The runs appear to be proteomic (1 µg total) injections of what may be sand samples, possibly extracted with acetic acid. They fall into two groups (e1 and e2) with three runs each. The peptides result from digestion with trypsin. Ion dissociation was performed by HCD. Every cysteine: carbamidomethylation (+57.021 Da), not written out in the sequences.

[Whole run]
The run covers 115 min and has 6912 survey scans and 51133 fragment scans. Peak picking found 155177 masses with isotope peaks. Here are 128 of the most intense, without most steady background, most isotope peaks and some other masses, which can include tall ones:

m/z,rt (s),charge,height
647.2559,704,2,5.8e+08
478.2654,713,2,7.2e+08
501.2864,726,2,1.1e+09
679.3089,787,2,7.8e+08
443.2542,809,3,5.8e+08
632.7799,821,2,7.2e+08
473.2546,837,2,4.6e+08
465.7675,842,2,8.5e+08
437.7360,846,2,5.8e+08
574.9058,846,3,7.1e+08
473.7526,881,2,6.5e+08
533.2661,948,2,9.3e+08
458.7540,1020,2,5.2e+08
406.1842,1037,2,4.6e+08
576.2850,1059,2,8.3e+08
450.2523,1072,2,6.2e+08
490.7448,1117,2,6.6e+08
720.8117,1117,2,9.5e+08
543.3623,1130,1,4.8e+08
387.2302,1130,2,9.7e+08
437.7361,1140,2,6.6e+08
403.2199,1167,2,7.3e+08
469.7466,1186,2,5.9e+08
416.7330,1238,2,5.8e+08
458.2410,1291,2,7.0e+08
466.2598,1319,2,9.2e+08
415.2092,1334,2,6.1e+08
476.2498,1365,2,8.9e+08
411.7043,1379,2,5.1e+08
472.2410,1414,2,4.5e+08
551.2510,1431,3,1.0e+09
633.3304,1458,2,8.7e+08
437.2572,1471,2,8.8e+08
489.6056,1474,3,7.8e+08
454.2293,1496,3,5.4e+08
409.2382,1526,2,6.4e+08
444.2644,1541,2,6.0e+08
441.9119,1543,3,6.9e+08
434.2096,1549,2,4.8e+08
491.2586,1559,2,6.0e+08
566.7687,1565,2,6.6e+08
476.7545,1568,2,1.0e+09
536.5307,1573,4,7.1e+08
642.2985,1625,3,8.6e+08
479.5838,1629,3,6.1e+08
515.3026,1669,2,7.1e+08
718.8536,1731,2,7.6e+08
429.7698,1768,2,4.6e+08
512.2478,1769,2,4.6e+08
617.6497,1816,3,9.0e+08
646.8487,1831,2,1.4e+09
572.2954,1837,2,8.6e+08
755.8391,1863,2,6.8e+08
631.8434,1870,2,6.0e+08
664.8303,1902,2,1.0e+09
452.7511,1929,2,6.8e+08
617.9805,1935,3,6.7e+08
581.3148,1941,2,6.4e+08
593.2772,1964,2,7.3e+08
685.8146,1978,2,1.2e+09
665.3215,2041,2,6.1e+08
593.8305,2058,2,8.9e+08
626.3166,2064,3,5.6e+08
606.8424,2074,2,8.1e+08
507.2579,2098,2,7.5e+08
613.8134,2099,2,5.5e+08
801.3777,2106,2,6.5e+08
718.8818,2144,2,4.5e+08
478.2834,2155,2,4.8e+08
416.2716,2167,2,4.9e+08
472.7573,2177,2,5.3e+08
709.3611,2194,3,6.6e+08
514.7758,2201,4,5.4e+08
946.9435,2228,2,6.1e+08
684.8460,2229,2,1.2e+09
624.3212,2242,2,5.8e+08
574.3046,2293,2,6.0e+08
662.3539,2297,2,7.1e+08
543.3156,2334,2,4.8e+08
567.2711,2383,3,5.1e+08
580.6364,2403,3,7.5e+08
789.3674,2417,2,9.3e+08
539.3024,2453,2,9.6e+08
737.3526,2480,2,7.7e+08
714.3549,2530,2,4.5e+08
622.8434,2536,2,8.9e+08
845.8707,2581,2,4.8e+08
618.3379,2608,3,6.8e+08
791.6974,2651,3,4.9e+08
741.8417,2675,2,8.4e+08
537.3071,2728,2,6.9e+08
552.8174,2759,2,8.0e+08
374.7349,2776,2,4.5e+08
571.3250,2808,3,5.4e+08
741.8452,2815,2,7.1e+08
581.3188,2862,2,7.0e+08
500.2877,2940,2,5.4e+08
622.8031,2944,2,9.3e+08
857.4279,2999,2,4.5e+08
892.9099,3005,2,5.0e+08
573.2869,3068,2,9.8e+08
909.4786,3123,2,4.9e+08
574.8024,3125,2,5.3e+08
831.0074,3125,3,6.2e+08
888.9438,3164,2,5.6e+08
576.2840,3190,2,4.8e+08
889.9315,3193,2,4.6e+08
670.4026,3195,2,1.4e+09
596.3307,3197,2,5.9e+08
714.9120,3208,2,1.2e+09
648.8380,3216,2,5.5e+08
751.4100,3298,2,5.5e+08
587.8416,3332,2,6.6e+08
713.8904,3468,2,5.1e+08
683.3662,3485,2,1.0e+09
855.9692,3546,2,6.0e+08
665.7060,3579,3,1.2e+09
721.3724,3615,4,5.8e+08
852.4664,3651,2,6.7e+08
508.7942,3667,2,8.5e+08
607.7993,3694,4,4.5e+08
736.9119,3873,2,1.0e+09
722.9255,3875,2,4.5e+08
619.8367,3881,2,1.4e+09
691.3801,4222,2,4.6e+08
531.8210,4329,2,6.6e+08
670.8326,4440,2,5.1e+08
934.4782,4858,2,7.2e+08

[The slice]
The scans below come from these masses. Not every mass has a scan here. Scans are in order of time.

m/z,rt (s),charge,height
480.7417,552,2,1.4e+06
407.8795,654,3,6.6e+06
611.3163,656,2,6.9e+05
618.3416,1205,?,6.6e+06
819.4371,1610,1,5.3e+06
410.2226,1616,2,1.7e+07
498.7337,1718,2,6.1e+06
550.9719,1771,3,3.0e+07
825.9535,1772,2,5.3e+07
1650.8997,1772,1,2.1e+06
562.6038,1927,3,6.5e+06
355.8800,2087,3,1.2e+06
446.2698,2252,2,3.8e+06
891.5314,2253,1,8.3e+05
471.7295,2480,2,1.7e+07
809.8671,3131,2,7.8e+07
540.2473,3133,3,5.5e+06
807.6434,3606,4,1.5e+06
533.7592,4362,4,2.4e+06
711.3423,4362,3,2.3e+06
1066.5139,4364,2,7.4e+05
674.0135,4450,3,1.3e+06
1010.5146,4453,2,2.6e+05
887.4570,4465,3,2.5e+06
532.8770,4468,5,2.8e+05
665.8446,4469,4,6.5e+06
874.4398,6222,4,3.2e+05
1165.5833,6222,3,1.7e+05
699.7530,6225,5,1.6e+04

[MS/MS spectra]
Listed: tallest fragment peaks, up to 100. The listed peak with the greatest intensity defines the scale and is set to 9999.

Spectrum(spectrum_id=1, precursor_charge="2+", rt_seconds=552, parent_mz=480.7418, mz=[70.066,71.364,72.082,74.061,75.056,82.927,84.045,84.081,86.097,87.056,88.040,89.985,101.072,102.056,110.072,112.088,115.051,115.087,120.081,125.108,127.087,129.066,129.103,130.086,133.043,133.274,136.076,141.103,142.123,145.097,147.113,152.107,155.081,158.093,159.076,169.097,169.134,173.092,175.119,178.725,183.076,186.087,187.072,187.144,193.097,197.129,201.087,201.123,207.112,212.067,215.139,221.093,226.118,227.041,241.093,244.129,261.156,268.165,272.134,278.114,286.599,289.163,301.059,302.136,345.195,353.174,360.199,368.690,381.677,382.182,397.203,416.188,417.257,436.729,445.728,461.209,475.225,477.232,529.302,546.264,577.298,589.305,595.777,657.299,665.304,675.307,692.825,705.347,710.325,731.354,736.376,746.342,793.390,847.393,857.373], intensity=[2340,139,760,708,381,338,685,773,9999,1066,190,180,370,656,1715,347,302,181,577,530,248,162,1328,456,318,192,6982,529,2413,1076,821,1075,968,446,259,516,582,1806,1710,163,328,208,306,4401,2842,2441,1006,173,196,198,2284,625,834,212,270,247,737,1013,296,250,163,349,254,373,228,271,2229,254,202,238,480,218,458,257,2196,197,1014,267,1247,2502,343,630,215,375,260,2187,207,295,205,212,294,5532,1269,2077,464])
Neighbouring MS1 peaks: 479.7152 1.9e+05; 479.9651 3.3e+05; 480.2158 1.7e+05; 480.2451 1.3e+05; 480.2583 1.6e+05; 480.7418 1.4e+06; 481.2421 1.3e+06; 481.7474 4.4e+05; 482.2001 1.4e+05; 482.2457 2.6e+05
Sequences that fit:
1) LTAEADANR - 99%
Labelled peaks: T immonium 74.061; E-H2O immonium 84.045; L/I immonium 86.097; N immonium 87.056; D immonium 88.040; E immonium 102.056; R-NH3 immonium 112.088; internal-TA-CO 145.097; internal-TA-H2O 155.081; y1-NH3 158.093; internal-AD-CO 159.076; internal-TA 173.092; y1 175.119; internal-AE-H2O 183.076; internal-AN 186.087; internal-AD 187.072; a2 187.144; b2-H2O 197.129; internal-AE 201.087; b2 215.139; b3-H2O 268.165; y2-NH3 272.134; y2 289.163; internal-TAE 302.136; y3 360.199; y4 475.225; y5 546.264; y6-H2O 657.299; y6 675.307; y7 746.342; y8 847.393

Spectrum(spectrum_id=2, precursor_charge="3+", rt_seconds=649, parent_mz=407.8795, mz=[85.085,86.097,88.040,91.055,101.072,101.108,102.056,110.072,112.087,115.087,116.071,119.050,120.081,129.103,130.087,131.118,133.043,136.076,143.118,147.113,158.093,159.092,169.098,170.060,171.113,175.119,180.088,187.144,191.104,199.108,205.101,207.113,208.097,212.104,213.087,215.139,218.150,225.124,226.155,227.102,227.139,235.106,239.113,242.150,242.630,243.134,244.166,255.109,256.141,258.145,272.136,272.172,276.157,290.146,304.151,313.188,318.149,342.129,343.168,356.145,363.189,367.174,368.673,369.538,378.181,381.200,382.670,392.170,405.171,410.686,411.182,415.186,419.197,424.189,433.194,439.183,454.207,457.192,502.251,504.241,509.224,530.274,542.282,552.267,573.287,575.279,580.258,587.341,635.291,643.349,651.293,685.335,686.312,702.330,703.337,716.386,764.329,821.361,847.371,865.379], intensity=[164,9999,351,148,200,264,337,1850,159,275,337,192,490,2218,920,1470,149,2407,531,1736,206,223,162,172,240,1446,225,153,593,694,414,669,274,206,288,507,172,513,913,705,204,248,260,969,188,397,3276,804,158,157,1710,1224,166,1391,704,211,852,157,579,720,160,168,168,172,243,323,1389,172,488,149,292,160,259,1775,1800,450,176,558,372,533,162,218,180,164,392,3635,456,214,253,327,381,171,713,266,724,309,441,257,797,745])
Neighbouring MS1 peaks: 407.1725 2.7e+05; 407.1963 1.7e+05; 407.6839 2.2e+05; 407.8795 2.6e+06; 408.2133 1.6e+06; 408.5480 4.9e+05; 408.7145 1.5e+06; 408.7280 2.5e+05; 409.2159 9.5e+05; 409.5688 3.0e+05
Sequences that fit:
1) DRHPEETIPK - 99%
Labelled peaks: L/I immonium 86.097; a1 88.040; K immonium 101.108; E immonium 102.056; H immonium 110.072; R-NH3 immonium 112.087; y1-H2O 129.103; y1-NH3 130.087; y1 147.113; internal-TI-CO 187.144; internal-PE-CO 199.108; b3++ 205.101; internal-TI 215.139; y2-H2O 226.155; internal-PE 227.102; y2-NH3 227.139; y2 244.166; b2-NH3 255.109; b2 272.136; b5++ 318.149; internal-PEE 356.145; y9+++ 369.538; a3 381.200; b6++ 382.670; b3-NH3 392.170; b7-H2O++ 424.189; b7++ 433.194; internal-PEET 457.192; y5 587.341; b5 635.291; y6 716.386; b6 764.329; b7-H2O 847.371; b7 865.379
Likely co-fragmented peptide: LQAVDDR, charge 2, m/z 408.71; its peaks: y1 175.119; b2 242.150; y2 290.146; b3 313.188; y3 405.171; y4 504.241; y5 575.279; y6 703.337

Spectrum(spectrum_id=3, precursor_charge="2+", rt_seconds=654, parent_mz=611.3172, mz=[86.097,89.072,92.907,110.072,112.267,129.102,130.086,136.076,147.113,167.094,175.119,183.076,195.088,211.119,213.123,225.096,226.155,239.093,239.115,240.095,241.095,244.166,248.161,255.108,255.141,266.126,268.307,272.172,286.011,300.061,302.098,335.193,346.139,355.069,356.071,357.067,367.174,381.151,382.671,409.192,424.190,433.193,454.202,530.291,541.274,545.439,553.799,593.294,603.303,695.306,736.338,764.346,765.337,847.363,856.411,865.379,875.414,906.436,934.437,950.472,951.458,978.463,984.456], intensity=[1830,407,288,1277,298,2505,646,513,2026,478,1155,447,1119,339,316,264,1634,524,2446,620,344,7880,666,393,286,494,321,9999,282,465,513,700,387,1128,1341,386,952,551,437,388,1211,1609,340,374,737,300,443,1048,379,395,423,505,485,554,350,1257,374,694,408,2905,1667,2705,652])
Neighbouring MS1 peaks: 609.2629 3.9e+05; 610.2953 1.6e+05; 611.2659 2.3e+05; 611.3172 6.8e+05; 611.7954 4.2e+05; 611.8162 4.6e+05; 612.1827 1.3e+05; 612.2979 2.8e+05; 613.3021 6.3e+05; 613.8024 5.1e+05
The same neutral mass as scan 2, in a different charge state and at about the same time. The peaks in common include that scan's b6++, b7, b7++, y1 and y2.
Sequences that fit:
1) DRHPEETIPK - 99%
Labelled peaks: L/I immonium 86.097; H immonium 110.072; y1-H2O 129.102; y1-NH3 130.086; y1 147.113; y2-H2O 226.155; y2 244.166; b2-NH3 255.108; b6++ 382.671; b3 409.192; b7-H2O++ 424.190; b7++ 433.193; y9++ 553.799; b7-H2O 847.363; b7 865.379; a8 950.472; b8 978.463

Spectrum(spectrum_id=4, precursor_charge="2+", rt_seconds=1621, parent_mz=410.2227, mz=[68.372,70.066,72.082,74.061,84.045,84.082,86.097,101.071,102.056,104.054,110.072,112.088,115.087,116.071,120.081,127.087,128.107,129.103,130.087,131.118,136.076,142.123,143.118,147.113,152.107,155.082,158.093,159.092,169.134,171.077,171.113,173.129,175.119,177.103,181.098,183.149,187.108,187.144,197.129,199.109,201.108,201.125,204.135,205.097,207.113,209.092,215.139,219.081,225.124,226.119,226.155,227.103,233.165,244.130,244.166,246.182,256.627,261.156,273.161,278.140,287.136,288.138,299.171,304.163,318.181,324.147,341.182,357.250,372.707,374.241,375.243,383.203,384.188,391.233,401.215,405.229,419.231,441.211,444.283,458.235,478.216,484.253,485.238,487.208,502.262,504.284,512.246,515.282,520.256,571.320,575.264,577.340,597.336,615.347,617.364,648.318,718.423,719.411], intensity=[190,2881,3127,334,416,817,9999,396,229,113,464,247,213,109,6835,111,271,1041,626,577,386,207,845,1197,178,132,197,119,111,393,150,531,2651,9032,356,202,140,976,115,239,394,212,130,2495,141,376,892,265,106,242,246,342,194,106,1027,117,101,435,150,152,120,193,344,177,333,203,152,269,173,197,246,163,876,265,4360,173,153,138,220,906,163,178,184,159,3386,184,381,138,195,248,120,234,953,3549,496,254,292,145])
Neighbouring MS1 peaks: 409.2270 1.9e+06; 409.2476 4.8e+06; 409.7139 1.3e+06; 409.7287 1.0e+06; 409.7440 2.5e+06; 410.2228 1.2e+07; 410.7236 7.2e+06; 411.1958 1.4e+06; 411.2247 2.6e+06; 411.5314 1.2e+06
Sequences that fit:
1) GFLTPER - 99%
Labelled peaks: P immonium 70.066; T immonium 74.061; E-H2O immonium 84.045; L/I immonium 86.097; E immonium 102.056; R-NH3 immonium 112.088; F immonium 120.081; y1-NH3 158.093; internal-TP-CO 171.113; y1 175.119; a2 177.103; internal-TP-H2O 181.098; internal-LT-CO 187.144; internal-LT-H2O 197.129; internal-TP 199.109; b2 205.097; internal-PE-H2O 209.092; internal-LT 215.139; internal-PE 227.103; y2-NH3 287.136; y5-H2O++ 299.171; y2 304.163; b3 318.181; y6-H2O++ 372.707; y3-H2O 383.203; y3-NH3 384.188; a4 391.233; y3 401.215; b4 419.231; y4-H2O 484.253; y4-NH3 485.238; y4 502.262; y5-H2O 597.336; y5 615.347

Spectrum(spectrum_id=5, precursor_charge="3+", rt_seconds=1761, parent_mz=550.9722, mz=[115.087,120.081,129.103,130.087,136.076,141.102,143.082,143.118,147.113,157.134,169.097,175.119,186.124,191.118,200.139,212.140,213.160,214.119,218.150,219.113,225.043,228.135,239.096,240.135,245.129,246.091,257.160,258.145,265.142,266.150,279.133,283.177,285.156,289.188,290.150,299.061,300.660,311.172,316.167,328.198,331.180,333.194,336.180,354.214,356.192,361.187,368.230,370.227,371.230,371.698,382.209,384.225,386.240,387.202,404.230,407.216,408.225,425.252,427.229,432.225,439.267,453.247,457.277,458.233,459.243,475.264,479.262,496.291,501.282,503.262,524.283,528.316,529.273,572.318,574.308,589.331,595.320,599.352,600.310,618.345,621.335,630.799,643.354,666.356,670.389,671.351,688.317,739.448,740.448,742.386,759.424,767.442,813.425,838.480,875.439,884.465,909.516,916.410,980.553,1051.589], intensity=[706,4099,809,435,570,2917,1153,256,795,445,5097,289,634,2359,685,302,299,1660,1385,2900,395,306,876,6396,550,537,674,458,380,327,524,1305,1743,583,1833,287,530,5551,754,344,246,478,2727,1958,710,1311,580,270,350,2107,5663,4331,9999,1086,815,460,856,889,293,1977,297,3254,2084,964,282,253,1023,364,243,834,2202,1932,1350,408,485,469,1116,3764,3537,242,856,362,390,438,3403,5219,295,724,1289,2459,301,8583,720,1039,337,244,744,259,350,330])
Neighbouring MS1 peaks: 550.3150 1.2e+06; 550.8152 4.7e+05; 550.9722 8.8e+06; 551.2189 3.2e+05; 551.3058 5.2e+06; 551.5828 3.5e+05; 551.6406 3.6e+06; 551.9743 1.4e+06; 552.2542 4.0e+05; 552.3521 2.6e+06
Sequences that fit:
1) FAAAAPAAAAAPAAAAPAAK - 99%
Labelled peaks: internal-AA-CO 115.087; F immonium 120.081; y1-H2O 129.103; y1-NH3 130.087; internal-AP-CO 141.102; internal-AA 143.082; y1 147.113; internal-AP 169.097; a2 191.118; y2-H2O 200.139; internal-AAA 214.119; y2 218.150; b2 219.113; internal-AAP 240.135; internal-AAAA 285.156; y3 289.188; b3 290.150; internal-AAAP 311.172; a4 333.194; b4 361.187; y4-H2O 368.230; internal-PAAAA 382.209; y9++ 384.225; y4 386.240; a5 404.230; b5 432.225; internal-PAAAAA 453.247; y5 457.277; internal-PAAAAP 479.262; a6 501.282; y6 528.316; b6 529.273; a7 572.318; y7 599.352; b7 600.310; a8 643.354; y8 670.389; b8 671.351; b9 742.386; y9 767.442; b10 813.425; y10 838.480; b11 884.465; y11 909.516; y12 980.553; y13 1051.589

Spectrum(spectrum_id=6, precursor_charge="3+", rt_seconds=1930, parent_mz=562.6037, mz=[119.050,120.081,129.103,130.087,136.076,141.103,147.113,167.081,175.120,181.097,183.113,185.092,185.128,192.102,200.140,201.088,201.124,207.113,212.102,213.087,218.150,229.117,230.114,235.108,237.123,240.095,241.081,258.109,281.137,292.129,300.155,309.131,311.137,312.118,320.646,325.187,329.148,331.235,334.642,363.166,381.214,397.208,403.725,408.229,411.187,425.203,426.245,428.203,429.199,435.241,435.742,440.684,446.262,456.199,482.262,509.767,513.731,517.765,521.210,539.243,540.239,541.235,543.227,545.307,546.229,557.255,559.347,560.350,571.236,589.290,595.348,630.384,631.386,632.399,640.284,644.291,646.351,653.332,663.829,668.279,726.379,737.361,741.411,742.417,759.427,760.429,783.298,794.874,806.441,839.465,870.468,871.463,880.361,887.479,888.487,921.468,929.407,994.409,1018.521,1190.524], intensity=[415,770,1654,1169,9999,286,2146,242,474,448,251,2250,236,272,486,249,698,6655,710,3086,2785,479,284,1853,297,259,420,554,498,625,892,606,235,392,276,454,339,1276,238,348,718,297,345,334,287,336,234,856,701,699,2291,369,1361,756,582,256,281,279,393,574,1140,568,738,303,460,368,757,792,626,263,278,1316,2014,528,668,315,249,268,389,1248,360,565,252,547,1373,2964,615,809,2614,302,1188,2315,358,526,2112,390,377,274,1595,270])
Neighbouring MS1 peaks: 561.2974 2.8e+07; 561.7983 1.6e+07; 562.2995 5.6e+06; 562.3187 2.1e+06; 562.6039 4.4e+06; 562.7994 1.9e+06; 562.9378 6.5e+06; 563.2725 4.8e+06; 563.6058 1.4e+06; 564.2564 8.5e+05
Sequences that fit: none found
Seems to contain ions of: AYQEALDIAK, charge 2, m/z 561.30; its peaks: y1 147.113; y2 218.150; b2 235.108; y3 331.235; b3 363.166; y4 446.262; y5 559.347; y6 630.384; y7 759.427; y8 887.479

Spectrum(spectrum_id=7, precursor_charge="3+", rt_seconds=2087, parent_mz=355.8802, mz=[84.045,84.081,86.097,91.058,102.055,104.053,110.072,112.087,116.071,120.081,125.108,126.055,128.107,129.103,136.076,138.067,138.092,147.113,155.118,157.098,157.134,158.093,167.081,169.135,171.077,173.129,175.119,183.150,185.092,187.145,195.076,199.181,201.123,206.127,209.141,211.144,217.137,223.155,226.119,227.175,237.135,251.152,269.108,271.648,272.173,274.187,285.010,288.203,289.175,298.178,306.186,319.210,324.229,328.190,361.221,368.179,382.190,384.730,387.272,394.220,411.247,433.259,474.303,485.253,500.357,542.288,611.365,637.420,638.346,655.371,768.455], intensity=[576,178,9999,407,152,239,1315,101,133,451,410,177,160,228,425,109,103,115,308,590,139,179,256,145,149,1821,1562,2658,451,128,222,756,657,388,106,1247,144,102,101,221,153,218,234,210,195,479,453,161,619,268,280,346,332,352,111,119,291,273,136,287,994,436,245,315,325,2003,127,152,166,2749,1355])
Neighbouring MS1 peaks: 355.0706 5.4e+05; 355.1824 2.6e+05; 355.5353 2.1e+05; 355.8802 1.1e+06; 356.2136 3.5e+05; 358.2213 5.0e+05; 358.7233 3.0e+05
Sequences that fit:
1) LSPLLMHVR - 99%
Labelled peaks: L/I immonium 86.097; M immonium 104.053; H immonium 110.072; R-NH3 immonium 112.087; internal-SP-CO 157.098; y1-NH3 158.093; internal-SP-H2O 167.081; a2 173.129; y1 175.119; internal-PL-CO 183.150; internal-SP 185.092; internal-LL-CO 199.181; b2 201.123; y3++ 206.127; internal-HV-CO 209.141; internal-PL 211.144; internal-LL 227.175; internal-HV 237.135; internal-MH 269.108; y4++ 271.648; y2 274.187; y7+++ 289.175; b3 298.178; internal-PLL 324.229; y5++ 328.190; internal-LMH 382.190; y6++ 384.730; y3-NH3 394.220; y3 411.247; y7++ 433.259; y4 542.288; y5-NH3 638.346; y5 655.371; y6 768.455

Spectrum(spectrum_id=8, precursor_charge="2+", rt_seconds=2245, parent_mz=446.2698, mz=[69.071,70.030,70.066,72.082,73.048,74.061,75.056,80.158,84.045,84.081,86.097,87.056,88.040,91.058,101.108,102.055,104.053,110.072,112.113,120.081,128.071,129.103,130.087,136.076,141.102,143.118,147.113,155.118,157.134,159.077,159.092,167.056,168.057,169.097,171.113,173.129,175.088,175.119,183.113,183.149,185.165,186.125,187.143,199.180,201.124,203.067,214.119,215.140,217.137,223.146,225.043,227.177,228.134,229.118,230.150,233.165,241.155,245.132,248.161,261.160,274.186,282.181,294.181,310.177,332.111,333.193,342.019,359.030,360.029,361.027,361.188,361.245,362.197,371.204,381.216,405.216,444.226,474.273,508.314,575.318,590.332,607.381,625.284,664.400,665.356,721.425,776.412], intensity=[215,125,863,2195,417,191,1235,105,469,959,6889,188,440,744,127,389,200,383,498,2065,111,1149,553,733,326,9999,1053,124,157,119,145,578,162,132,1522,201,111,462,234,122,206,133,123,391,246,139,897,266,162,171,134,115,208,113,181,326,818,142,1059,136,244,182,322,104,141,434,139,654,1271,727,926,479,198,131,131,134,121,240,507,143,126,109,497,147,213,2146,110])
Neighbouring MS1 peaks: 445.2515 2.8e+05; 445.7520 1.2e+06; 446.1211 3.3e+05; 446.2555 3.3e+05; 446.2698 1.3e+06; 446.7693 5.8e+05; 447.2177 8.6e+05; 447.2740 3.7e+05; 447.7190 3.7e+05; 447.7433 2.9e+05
Sequences that fit:
1) GIGGVFITK - 99%
Labelled peaks: V immonium 72.082; T immonium 74.061; K-NH3 immonium 84.081; L/I immonium 86.097; K immonium 101.108; F immonium 120.081; y1-H2O 129.103; y1-NH3 130.087; a2 143.118; y1 147.113; b2 171.113; internal-IT-CO 187.143; internal-GGV 214.119; internal-IT 215.140; b3 228.134; y2-H2O 230.150; internal-FI-CO 233.165; y2 248.161; internal-FI 261.160; internal-GGVF 361.188; y3 361.245; y4 508.314; y5 607.381; y6 664.400; y7 721.425

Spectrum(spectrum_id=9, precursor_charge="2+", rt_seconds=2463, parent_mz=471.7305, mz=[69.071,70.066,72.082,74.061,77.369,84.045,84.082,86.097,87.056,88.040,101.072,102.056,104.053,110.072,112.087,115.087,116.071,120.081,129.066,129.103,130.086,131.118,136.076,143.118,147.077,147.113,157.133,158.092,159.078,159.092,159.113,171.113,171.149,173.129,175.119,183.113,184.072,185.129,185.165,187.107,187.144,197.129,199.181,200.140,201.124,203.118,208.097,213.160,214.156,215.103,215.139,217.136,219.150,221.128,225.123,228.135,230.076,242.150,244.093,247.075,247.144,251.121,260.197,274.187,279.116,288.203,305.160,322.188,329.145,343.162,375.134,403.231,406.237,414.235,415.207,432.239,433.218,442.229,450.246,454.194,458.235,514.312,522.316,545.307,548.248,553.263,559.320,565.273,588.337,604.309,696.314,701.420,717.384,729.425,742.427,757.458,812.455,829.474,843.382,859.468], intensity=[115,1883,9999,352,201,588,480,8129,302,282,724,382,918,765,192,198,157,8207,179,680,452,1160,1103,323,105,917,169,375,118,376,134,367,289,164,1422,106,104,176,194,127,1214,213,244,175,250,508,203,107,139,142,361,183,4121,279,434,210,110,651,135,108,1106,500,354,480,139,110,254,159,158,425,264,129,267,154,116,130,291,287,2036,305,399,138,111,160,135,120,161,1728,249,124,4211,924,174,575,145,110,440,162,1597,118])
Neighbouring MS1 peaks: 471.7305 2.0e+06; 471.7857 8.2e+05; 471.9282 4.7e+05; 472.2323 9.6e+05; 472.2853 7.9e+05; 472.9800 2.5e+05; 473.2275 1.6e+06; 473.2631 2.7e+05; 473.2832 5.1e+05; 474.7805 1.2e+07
Sequences that fit:
1) VFMDQFR - 99%
Labelled peaks: V immonium 72.082; Q-NH3 immonium 84.045; D immonium 88.040; Q immonium 101.072; M immonium 104.053; R-NH3 immonium 112.087; F immonium 120.081; y1-NH3 158.092; y1 175.119; a2 219.150; internal-DQ 244.093; internal-MD 247.075; b2 247.144; internal-FM-CO 251.121; internal-FM 279.116; y2-NH3 305.160; y2 322.188; internal-MDQ 375.134; y3-H2O 432.239; y3-NH3 433.218; y3 450.246; y4-NH3 548.248; y4 565.273; y5 696.314; y6 843.382

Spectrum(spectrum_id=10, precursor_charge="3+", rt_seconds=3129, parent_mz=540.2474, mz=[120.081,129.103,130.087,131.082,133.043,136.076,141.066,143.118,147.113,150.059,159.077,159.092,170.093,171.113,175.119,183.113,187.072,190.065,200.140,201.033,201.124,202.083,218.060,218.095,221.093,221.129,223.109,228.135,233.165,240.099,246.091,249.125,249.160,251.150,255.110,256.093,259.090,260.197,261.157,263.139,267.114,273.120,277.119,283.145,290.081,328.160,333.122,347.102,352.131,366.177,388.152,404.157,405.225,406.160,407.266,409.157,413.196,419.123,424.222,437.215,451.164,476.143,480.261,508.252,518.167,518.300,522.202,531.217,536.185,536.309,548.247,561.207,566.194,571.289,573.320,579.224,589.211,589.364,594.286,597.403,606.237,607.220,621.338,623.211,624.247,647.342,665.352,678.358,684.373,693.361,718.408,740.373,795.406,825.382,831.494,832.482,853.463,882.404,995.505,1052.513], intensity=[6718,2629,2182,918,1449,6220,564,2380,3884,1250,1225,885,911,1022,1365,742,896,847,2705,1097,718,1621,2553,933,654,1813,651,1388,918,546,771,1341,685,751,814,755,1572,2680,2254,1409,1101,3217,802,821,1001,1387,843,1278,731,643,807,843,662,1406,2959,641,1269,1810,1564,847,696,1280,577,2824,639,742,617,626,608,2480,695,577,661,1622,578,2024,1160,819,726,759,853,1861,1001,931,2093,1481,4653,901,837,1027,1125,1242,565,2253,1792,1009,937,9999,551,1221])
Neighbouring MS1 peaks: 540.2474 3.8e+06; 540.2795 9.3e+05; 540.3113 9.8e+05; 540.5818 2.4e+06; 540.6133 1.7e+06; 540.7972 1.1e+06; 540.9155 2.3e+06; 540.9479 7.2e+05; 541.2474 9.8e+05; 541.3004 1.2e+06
Sequences that fit:
1) ASNMYGIGCEEFLK - 99%
Labelled peaks: F immonium 120.081; y1-H2O 129.103; y1-NH3 130.087; a2 131.082; C(cam) immonium 133.043; Y immonium 136.076; b2-H2O 141.066; internal-GI-CO 143.118; y1 147.113; b2 159.077; internal-GI 171.113; internal-GC-CO 190.065; internal-SN 202.083; internal-GC 218.060; internal-NM-CO 218.095; internal-YG 221.093; internal-GIG 228.135; internal-NM 246.091; internal-EF-CO 249.125; b3-H2O 255.110; b3-NH3 256.093; y2 260.197; b3 273.120; internal-EF 277.119; internal-CE 290.081; internal-SNM 333.122; internal-GCE 347.102; internal-MYG 352.131; internal-EEF-H2O 388.152; b4 404.157; internal-EEF 406.160; y3 407.266; internal-NMY 409.157; y6++ 413.196; internal-CEE 419.123; internal-GCEE 476.143; y4-H2O 518.300; y4 536.309; internal-CEEF 566.194; b6-H2O 606.237; b6-NH3 607.220; b6 624.247; y5-H2O 647.342; y5 665.352; y6 825.382; y7 882.404; y9 1052.513

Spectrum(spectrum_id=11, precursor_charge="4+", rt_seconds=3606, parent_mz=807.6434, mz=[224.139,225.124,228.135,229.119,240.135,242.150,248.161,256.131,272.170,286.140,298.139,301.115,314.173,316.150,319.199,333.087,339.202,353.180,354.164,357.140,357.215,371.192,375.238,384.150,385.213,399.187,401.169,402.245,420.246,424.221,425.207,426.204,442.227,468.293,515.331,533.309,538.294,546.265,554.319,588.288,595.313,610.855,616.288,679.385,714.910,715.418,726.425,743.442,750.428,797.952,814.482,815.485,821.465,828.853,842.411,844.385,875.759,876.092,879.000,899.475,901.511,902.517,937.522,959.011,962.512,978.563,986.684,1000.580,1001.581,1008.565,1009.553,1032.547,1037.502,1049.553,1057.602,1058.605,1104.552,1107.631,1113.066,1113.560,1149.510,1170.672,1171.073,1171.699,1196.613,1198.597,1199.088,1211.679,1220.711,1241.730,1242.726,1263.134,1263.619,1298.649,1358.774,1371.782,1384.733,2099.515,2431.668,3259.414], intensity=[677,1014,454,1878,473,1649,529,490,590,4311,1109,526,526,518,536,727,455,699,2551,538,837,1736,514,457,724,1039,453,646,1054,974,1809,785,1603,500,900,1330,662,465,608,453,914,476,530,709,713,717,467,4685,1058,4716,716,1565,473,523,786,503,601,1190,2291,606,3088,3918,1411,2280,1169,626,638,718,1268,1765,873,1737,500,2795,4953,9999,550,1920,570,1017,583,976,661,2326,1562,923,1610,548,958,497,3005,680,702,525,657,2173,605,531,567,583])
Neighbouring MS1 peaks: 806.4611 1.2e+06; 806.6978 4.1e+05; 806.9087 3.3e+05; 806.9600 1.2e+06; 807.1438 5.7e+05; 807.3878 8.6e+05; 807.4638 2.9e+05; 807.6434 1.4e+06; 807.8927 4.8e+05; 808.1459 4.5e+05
Sequences that fit:
1) VDAVDTTGAGDCFCGSLAAHLVAGHPISASIR as its M+2 isotope - 99%
Labelled peaks: internal-VAG 228.135; b3 286.140; internal-VDT-H2O 298.139; internal-GAGD 301.115; internal-VDT 316.150; internal-GDC 333.087; a4 357.215; y3 375.238; b4 385.213; internal-DAVD 401.169; y5 533.309; y11++ 554.319; y12++ 610.855; y13++ 679.385; y14++ 714.910; y14++ iso1 715.418; y7-NH3 726.425; y7 743.442; y15++ 750.428; y16-H2O++ 797.952; y26+++ 875.759; y26+++ iso1 876.092; y18++ 879.000; y9 937.522; y19++ 959.011; y10 1008.565; y20++ 1032.547; y11 1107.631; y23++ 1198.597; y23++ iso1 1199.088; y12 1220.711

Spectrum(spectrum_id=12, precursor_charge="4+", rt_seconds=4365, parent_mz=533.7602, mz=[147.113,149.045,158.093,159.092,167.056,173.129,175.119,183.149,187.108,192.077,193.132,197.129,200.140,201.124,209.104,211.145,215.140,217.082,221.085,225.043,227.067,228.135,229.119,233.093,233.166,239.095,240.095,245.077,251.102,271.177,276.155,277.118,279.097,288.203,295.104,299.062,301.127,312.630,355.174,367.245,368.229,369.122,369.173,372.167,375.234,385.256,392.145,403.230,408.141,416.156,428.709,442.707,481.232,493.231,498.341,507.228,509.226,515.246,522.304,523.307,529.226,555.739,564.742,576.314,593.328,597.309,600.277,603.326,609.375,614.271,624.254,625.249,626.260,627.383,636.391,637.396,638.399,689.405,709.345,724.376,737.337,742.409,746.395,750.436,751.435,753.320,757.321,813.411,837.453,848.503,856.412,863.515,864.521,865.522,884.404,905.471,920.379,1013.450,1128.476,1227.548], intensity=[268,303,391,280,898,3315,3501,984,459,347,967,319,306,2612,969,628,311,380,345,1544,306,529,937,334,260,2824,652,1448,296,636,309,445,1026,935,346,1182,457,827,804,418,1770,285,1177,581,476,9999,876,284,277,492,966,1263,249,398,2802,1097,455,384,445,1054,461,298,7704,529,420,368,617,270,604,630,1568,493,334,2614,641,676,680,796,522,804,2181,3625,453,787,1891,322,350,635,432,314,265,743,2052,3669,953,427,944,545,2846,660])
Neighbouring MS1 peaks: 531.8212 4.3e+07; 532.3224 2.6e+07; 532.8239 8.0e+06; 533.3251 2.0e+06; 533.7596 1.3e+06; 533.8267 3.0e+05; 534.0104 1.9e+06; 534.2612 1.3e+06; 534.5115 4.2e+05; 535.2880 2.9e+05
Sequences that fit:
1) AHYHDLFEDVYDELPLR - 99%
Labelled peaks: y1-NH3 158.093; y1 175.119; internal-LP-CO 183.149; y3++ 193.132; internal-DL-CO 201.124; b2 209.104; internal-LP 211.145; internal-ED-CO 217.082; internal-ED-H2O 227.067; internal-DL 229.119; internal-ED 245.077; internal-YD-CO 251.102; y2-NH3 271.177; internal-FE 277.118; internal-YD 279.097; y2 288.203; internal-HY 301.127; b5++ 312.630; y3-H2O 367.245; y3-NH3 368.229; b6++ 369.173; b3 372.167; y3 385.256; internal-FED 392.145; internal-YDE 408.141; internal-YHD 416.156; b7++ 442.707; a4 481.232; y4 498.341; b8++ 507.228; b4 509.226; b9-H2O++ 555.739; b9++ 564.742; y5-H2O 609.375; b10++ 614.271; b5 624.254; y5 627.383; a6 709.345; b6 737.337; y6 742.409; b12++ 753.320; a7 856.412; b7 884.404; y7 905.471; b8 1013.450; b9 1128.476; b10 1227.548

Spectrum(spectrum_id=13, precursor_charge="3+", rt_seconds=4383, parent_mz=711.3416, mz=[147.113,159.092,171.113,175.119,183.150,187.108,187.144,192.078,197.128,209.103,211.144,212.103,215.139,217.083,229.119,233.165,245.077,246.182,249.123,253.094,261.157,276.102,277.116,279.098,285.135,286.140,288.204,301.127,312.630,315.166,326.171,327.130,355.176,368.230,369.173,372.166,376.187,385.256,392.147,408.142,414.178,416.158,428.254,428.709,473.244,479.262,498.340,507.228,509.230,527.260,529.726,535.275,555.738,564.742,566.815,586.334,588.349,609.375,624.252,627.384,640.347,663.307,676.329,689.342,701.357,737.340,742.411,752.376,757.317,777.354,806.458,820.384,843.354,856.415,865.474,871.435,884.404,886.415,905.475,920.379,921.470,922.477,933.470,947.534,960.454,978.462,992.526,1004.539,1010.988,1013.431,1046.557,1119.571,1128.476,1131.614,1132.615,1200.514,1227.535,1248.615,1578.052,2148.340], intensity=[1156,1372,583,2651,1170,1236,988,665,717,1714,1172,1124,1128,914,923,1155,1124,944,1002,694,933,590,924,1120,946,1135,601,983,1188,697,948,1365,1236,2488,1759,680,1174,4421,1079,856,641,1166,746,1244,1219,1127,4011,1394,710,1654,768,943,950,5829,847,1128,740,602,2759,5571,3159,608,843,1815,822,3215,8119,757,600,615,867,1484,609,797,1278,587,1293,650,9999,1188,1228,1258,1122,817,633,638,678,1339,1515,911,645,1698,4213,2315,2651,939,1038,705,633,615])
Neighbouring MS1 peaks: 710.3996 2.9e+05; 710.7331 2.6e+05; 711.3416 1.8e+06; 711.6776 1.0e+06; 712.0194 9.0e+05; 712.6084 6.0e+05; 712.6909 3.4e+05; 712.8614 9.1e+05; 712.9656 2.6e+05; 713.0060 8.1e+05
The same neutral mass as scan 12, in a different charge state and at about the same time. Recurring here: that scan's b10, y1, y2, y3, y4, y5, y6 and y7.
Sequences that fit:
1) AHYHDLFEDVYDELPLR - 99%
Labelled peaks: y1 175.119; internal-LP-CO 183.150; b2 209.103; internal-LP 211.144; internal-ED-CO 217.083; internal-DL 229.119; internal-ED 245.077; internal-HD 253.094; internal-YD 279.098; y2 288.204; internal-HY 301.127; b5++ 312.630; y3-NH3 368.230; b6++ 369.173; b3 372.166; internal-DLF 376.187; y3 385.256; internal-FED 392.147; internal-YDE 408.142; internal-YHD 416.158; y4 498.340; b8++ 507.228; b4 509.230; b9-H2O++ 555.738; b9++ 564.742; y5-H2O 609.375; b5 624.252; y5 627.384; y11-H2O++ 689.342; b6 737.340; y6 742.411; a7 856.415; b7 884.404; y7 905.475; y8 1004.539; y9 1119.571; b9 1128.476; b10 1227.535; y10 1248.615

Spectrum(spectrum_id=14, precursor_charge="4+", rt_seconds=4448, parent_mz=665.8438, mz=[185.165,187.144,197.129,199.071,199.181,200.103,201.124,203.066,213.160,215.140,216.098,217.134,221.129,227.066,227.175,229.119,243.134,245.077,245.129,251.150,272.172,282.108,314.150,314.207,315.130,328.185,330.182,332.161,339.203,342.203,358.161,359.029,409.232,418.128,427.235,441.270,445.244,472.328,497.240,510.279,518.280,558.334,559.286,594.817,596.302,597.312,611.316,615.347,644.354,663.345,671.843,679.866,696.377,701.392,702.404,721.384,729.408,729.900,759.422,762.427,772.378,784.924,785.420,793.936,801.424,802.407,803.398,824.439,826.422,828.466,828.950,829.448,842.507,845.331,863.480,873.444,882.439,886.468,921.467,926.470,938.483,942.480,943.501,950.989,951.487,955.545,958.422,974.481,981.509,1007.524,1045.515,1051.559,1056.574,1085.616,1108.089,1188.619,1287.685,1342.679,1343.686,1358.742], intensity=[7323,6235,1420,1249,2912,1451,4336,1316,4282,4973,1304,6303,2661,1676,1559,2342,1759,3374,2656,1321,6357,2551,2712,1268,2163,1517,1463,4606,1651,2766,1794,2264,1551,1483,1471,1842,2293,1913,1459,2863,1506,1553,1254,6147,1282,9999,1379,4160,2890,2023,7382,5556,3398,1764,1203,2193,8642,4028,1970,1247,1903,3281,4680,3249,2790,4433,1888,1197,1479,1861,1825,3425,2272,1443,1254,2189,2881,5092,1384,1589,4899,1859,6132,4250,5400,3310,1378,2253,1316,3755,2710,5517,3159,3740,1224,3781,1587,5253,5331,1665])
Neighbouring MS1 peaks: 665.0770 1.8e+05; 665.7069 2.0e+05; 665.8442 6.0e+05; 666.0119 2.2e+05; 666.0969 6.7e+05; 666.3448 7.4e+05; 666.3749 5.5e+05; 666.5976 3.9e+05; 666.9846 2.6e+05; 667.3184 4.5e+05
Sequences that fit:
1) DSPFSLLEDAQVAVHLNQVSTHPR - 99%
Labelled peaks: b2 203.066; y2 272.172; b3-H2O 282.108; internal-SPF-H2O 314.150; internal-SLL 314.207; internal-DAQ 315.130; internal-SPF 332.161; internal-LED 358.161; y3 409.232; internal-PFSL 445.244; y4 510.279; internal-PFSLL 558.334; y10++ 594.817; y5 597.312; y11++ 644.354; y12++ 679.866; y6 696.377; y13++ 729.408; y14-NH3++ 784.924; y14-NH3++ iso1 785.420; y7 824.439; y15++ 828.950; y15++ iso1 829.448; y16++ 886.468; y8-NH3 921.467; y8 938.483; y17-NH3++ 942.480; y17++ 950.989; y17++ iso1 951.487; b18-NH3++ 974.481; y18++ 1007.524; y9 1051.559; y10 1188.619; y11 1287.685; y12 1358.742

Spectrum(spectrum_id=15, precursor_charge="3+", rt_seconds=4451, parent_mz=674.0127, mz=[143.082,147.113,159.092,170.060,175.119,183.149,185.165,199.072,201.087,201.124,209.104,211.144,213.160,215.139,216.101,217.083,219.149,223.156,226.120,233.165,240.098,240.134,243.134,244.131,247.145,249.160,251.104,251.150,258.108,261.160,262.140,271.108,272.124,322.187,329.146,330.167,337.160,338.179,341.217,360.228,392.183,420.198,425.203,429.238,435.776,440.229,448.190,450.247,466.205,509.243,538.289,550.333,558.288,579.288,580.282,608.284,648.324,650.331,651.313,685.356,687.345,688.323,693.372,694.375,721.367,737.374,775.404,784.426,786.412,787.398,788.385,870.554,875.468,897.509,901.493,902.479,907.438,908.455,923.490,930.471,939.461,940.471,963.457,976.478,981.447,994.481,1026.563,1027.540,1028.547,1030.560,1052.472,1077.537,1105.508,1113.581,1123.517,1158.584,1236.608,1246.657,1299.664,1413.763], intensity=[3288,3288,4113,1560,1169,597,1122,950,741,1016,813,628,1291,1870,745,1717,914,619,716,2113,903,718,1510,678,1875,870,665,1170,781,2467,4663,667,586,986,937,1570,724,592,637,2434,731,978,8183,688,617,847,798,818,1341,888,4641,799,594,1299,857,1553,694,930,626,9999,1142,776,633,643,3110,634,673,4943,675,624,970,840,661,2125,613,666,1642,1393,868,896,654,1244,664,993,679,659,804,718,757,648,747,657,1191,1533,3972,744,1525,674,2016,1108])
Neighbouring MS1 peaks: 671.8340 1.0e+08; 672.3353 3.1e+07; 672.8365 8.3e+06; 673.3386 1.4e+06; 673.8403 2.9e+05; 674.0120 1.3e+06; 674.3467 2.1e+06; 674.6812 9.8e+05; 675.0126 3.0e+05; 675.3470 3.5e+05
Sequences that fit:
1) AAEQAHLWSELVFLYDK - 99%
Labelled peaks: b2 143.082; y1 147.113; W immonium 159.092; internal-LV-CO 185.165; internal-SE-H2O 199.072; internal-AE 201.087; internal-AH 209.104; internal-LV 213.160; internal-EL-CO 215.139; internal-SE 217.083; internal-VF-CO 219.149; internal-HL-CO 223.156; internal-FL-CO 233.165; internal-EQ-H2O 240.098; internal-EL 243.134; a3 244.131; internal-VF 247.145; internal-HL 251.150; internal-EQ 258.108; internal-FL 261.160; y2 262.140; b3 272.124; internal-AHL 322.187; internal-AEQ 329.146; internal-SEL 330.167; internal-QAH 337.160; internal-LVF 360.228; internal-LYD 392.183; y3 425.203; internal-SELV 429.238; internal-QAHL 450.247; internal-EQAH 466.205; y4 538.289; a6 580.282; b6 608.284; y10++ 650.331; y5 685.356; a7 693.372; b7 721.367; y12++ 775.404; y6 784.426; y7 897.509; b8 907.438; y15-H2O++ 930.471; b9-H2O 976.478; b9 994.481; y8 1026.563; b10-H2O 1105.508; y9 1113.581; b10 1123.517; b11 1236.608; y10 1299.664

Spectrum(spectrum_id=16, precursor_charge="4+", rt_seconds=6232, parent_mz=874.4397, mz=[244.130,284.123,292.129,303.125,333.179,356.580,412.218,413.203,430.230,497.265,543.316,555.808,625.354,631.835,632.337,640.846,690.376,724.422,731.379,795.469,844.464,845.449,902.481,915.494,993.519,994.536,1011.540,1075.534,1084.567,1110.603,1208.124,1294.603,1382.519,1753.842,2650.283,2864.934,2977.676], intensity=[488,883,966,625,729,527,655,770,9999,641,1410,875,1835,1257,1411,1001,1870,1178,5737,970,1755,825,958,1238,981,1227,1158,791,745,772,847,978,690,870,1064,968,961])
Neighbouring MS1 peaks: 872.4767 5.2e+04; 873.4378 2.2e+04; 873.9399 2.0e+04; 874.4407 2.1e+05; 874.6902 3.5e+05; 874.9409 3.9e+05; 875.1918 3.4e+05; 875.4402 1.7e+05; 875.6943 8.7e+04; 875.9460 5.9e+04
Sequences that fit:
1) VPDSLIVADTVTSVYQISQSVGCCAIGMIPDAK - 90%
Labelled peaks: internal-SVG 244.130; internal-PDA 284.123; internal-YQ 292.129; y3 333.179; y4-H2O 412.218; y4-NH3 413.203; y4 430.230; y5 543.316; b6 625.354; b7 724.422; y7 731.379; b8 795.469; y8 844.464; y9 915.494; b10-H2O 993.519; b10 1011.540; y10 1075.534; b11 1110.603

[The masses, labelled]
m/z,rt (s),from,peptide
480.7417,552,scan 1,LTAEADANR
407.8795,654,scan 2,DRHPEETIPK
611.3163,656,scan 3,DRHPEETIPK
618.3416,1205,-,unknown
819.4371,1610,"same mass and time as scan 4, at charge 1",GFLTPER
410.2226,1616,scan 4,GFLTPER
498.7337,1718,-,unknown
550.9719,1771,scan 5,FAAAAPAAAAAPAAAAPAAK
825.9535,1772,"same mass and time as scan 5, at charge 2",FAAAAPAAAAAPAAAAPAAK
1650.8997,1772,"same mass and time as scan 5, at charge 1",FAAAAPAAAAAPAAAAPAAK
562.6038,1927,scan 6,unknown
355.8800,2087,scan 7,LSPLLMHVR
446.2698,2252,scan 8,GIGGVFITK
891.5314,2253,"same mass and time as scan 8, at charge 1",GIGGVFITK
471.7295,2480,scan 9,VFMDQFR
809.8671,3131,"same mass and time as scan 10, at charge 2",ASNMYGIGCEEFLK
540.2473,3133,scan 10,ASNMYGIGCEEFLK
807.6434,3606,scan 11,VDAVDTTGAGDCFCGSLAAHLVAGHPISASIR as its M+2 isotope
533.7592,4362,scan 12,AHYHDLFEDVYDELPLR
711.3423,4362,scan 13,AHYHDLFEDVYDELPLR
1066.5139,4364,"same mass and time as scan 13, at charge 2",AHYHDLFEDVYDELPLR
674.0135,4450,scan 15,AAEQAHLWSELVFLYDK
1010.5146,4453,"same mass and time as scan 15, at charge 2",AAEQAHLWSELVFLYDK
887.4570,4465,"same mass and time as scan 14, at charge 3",DSPFSLLEDAQVAVHLNQVSTHPR
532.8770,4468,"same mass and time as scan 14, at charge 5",DSPFSLLEDAQVAVHLNQVSTHPR
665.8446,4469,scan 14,DSPFSLLEDAQVAVHLNQVSTHPR
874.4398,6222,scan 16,VPDSLIVADTVTSVYQISQSVGCCAIGMIPDAK
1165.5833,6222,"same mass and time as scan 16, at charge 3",VPDSLIVADTVTSVYQISQSVGCCAIGMIPDAK
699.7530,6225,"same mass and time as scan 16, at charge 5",VPDSLIVADTVTSVYQISQSVGCCAIGMIPDAK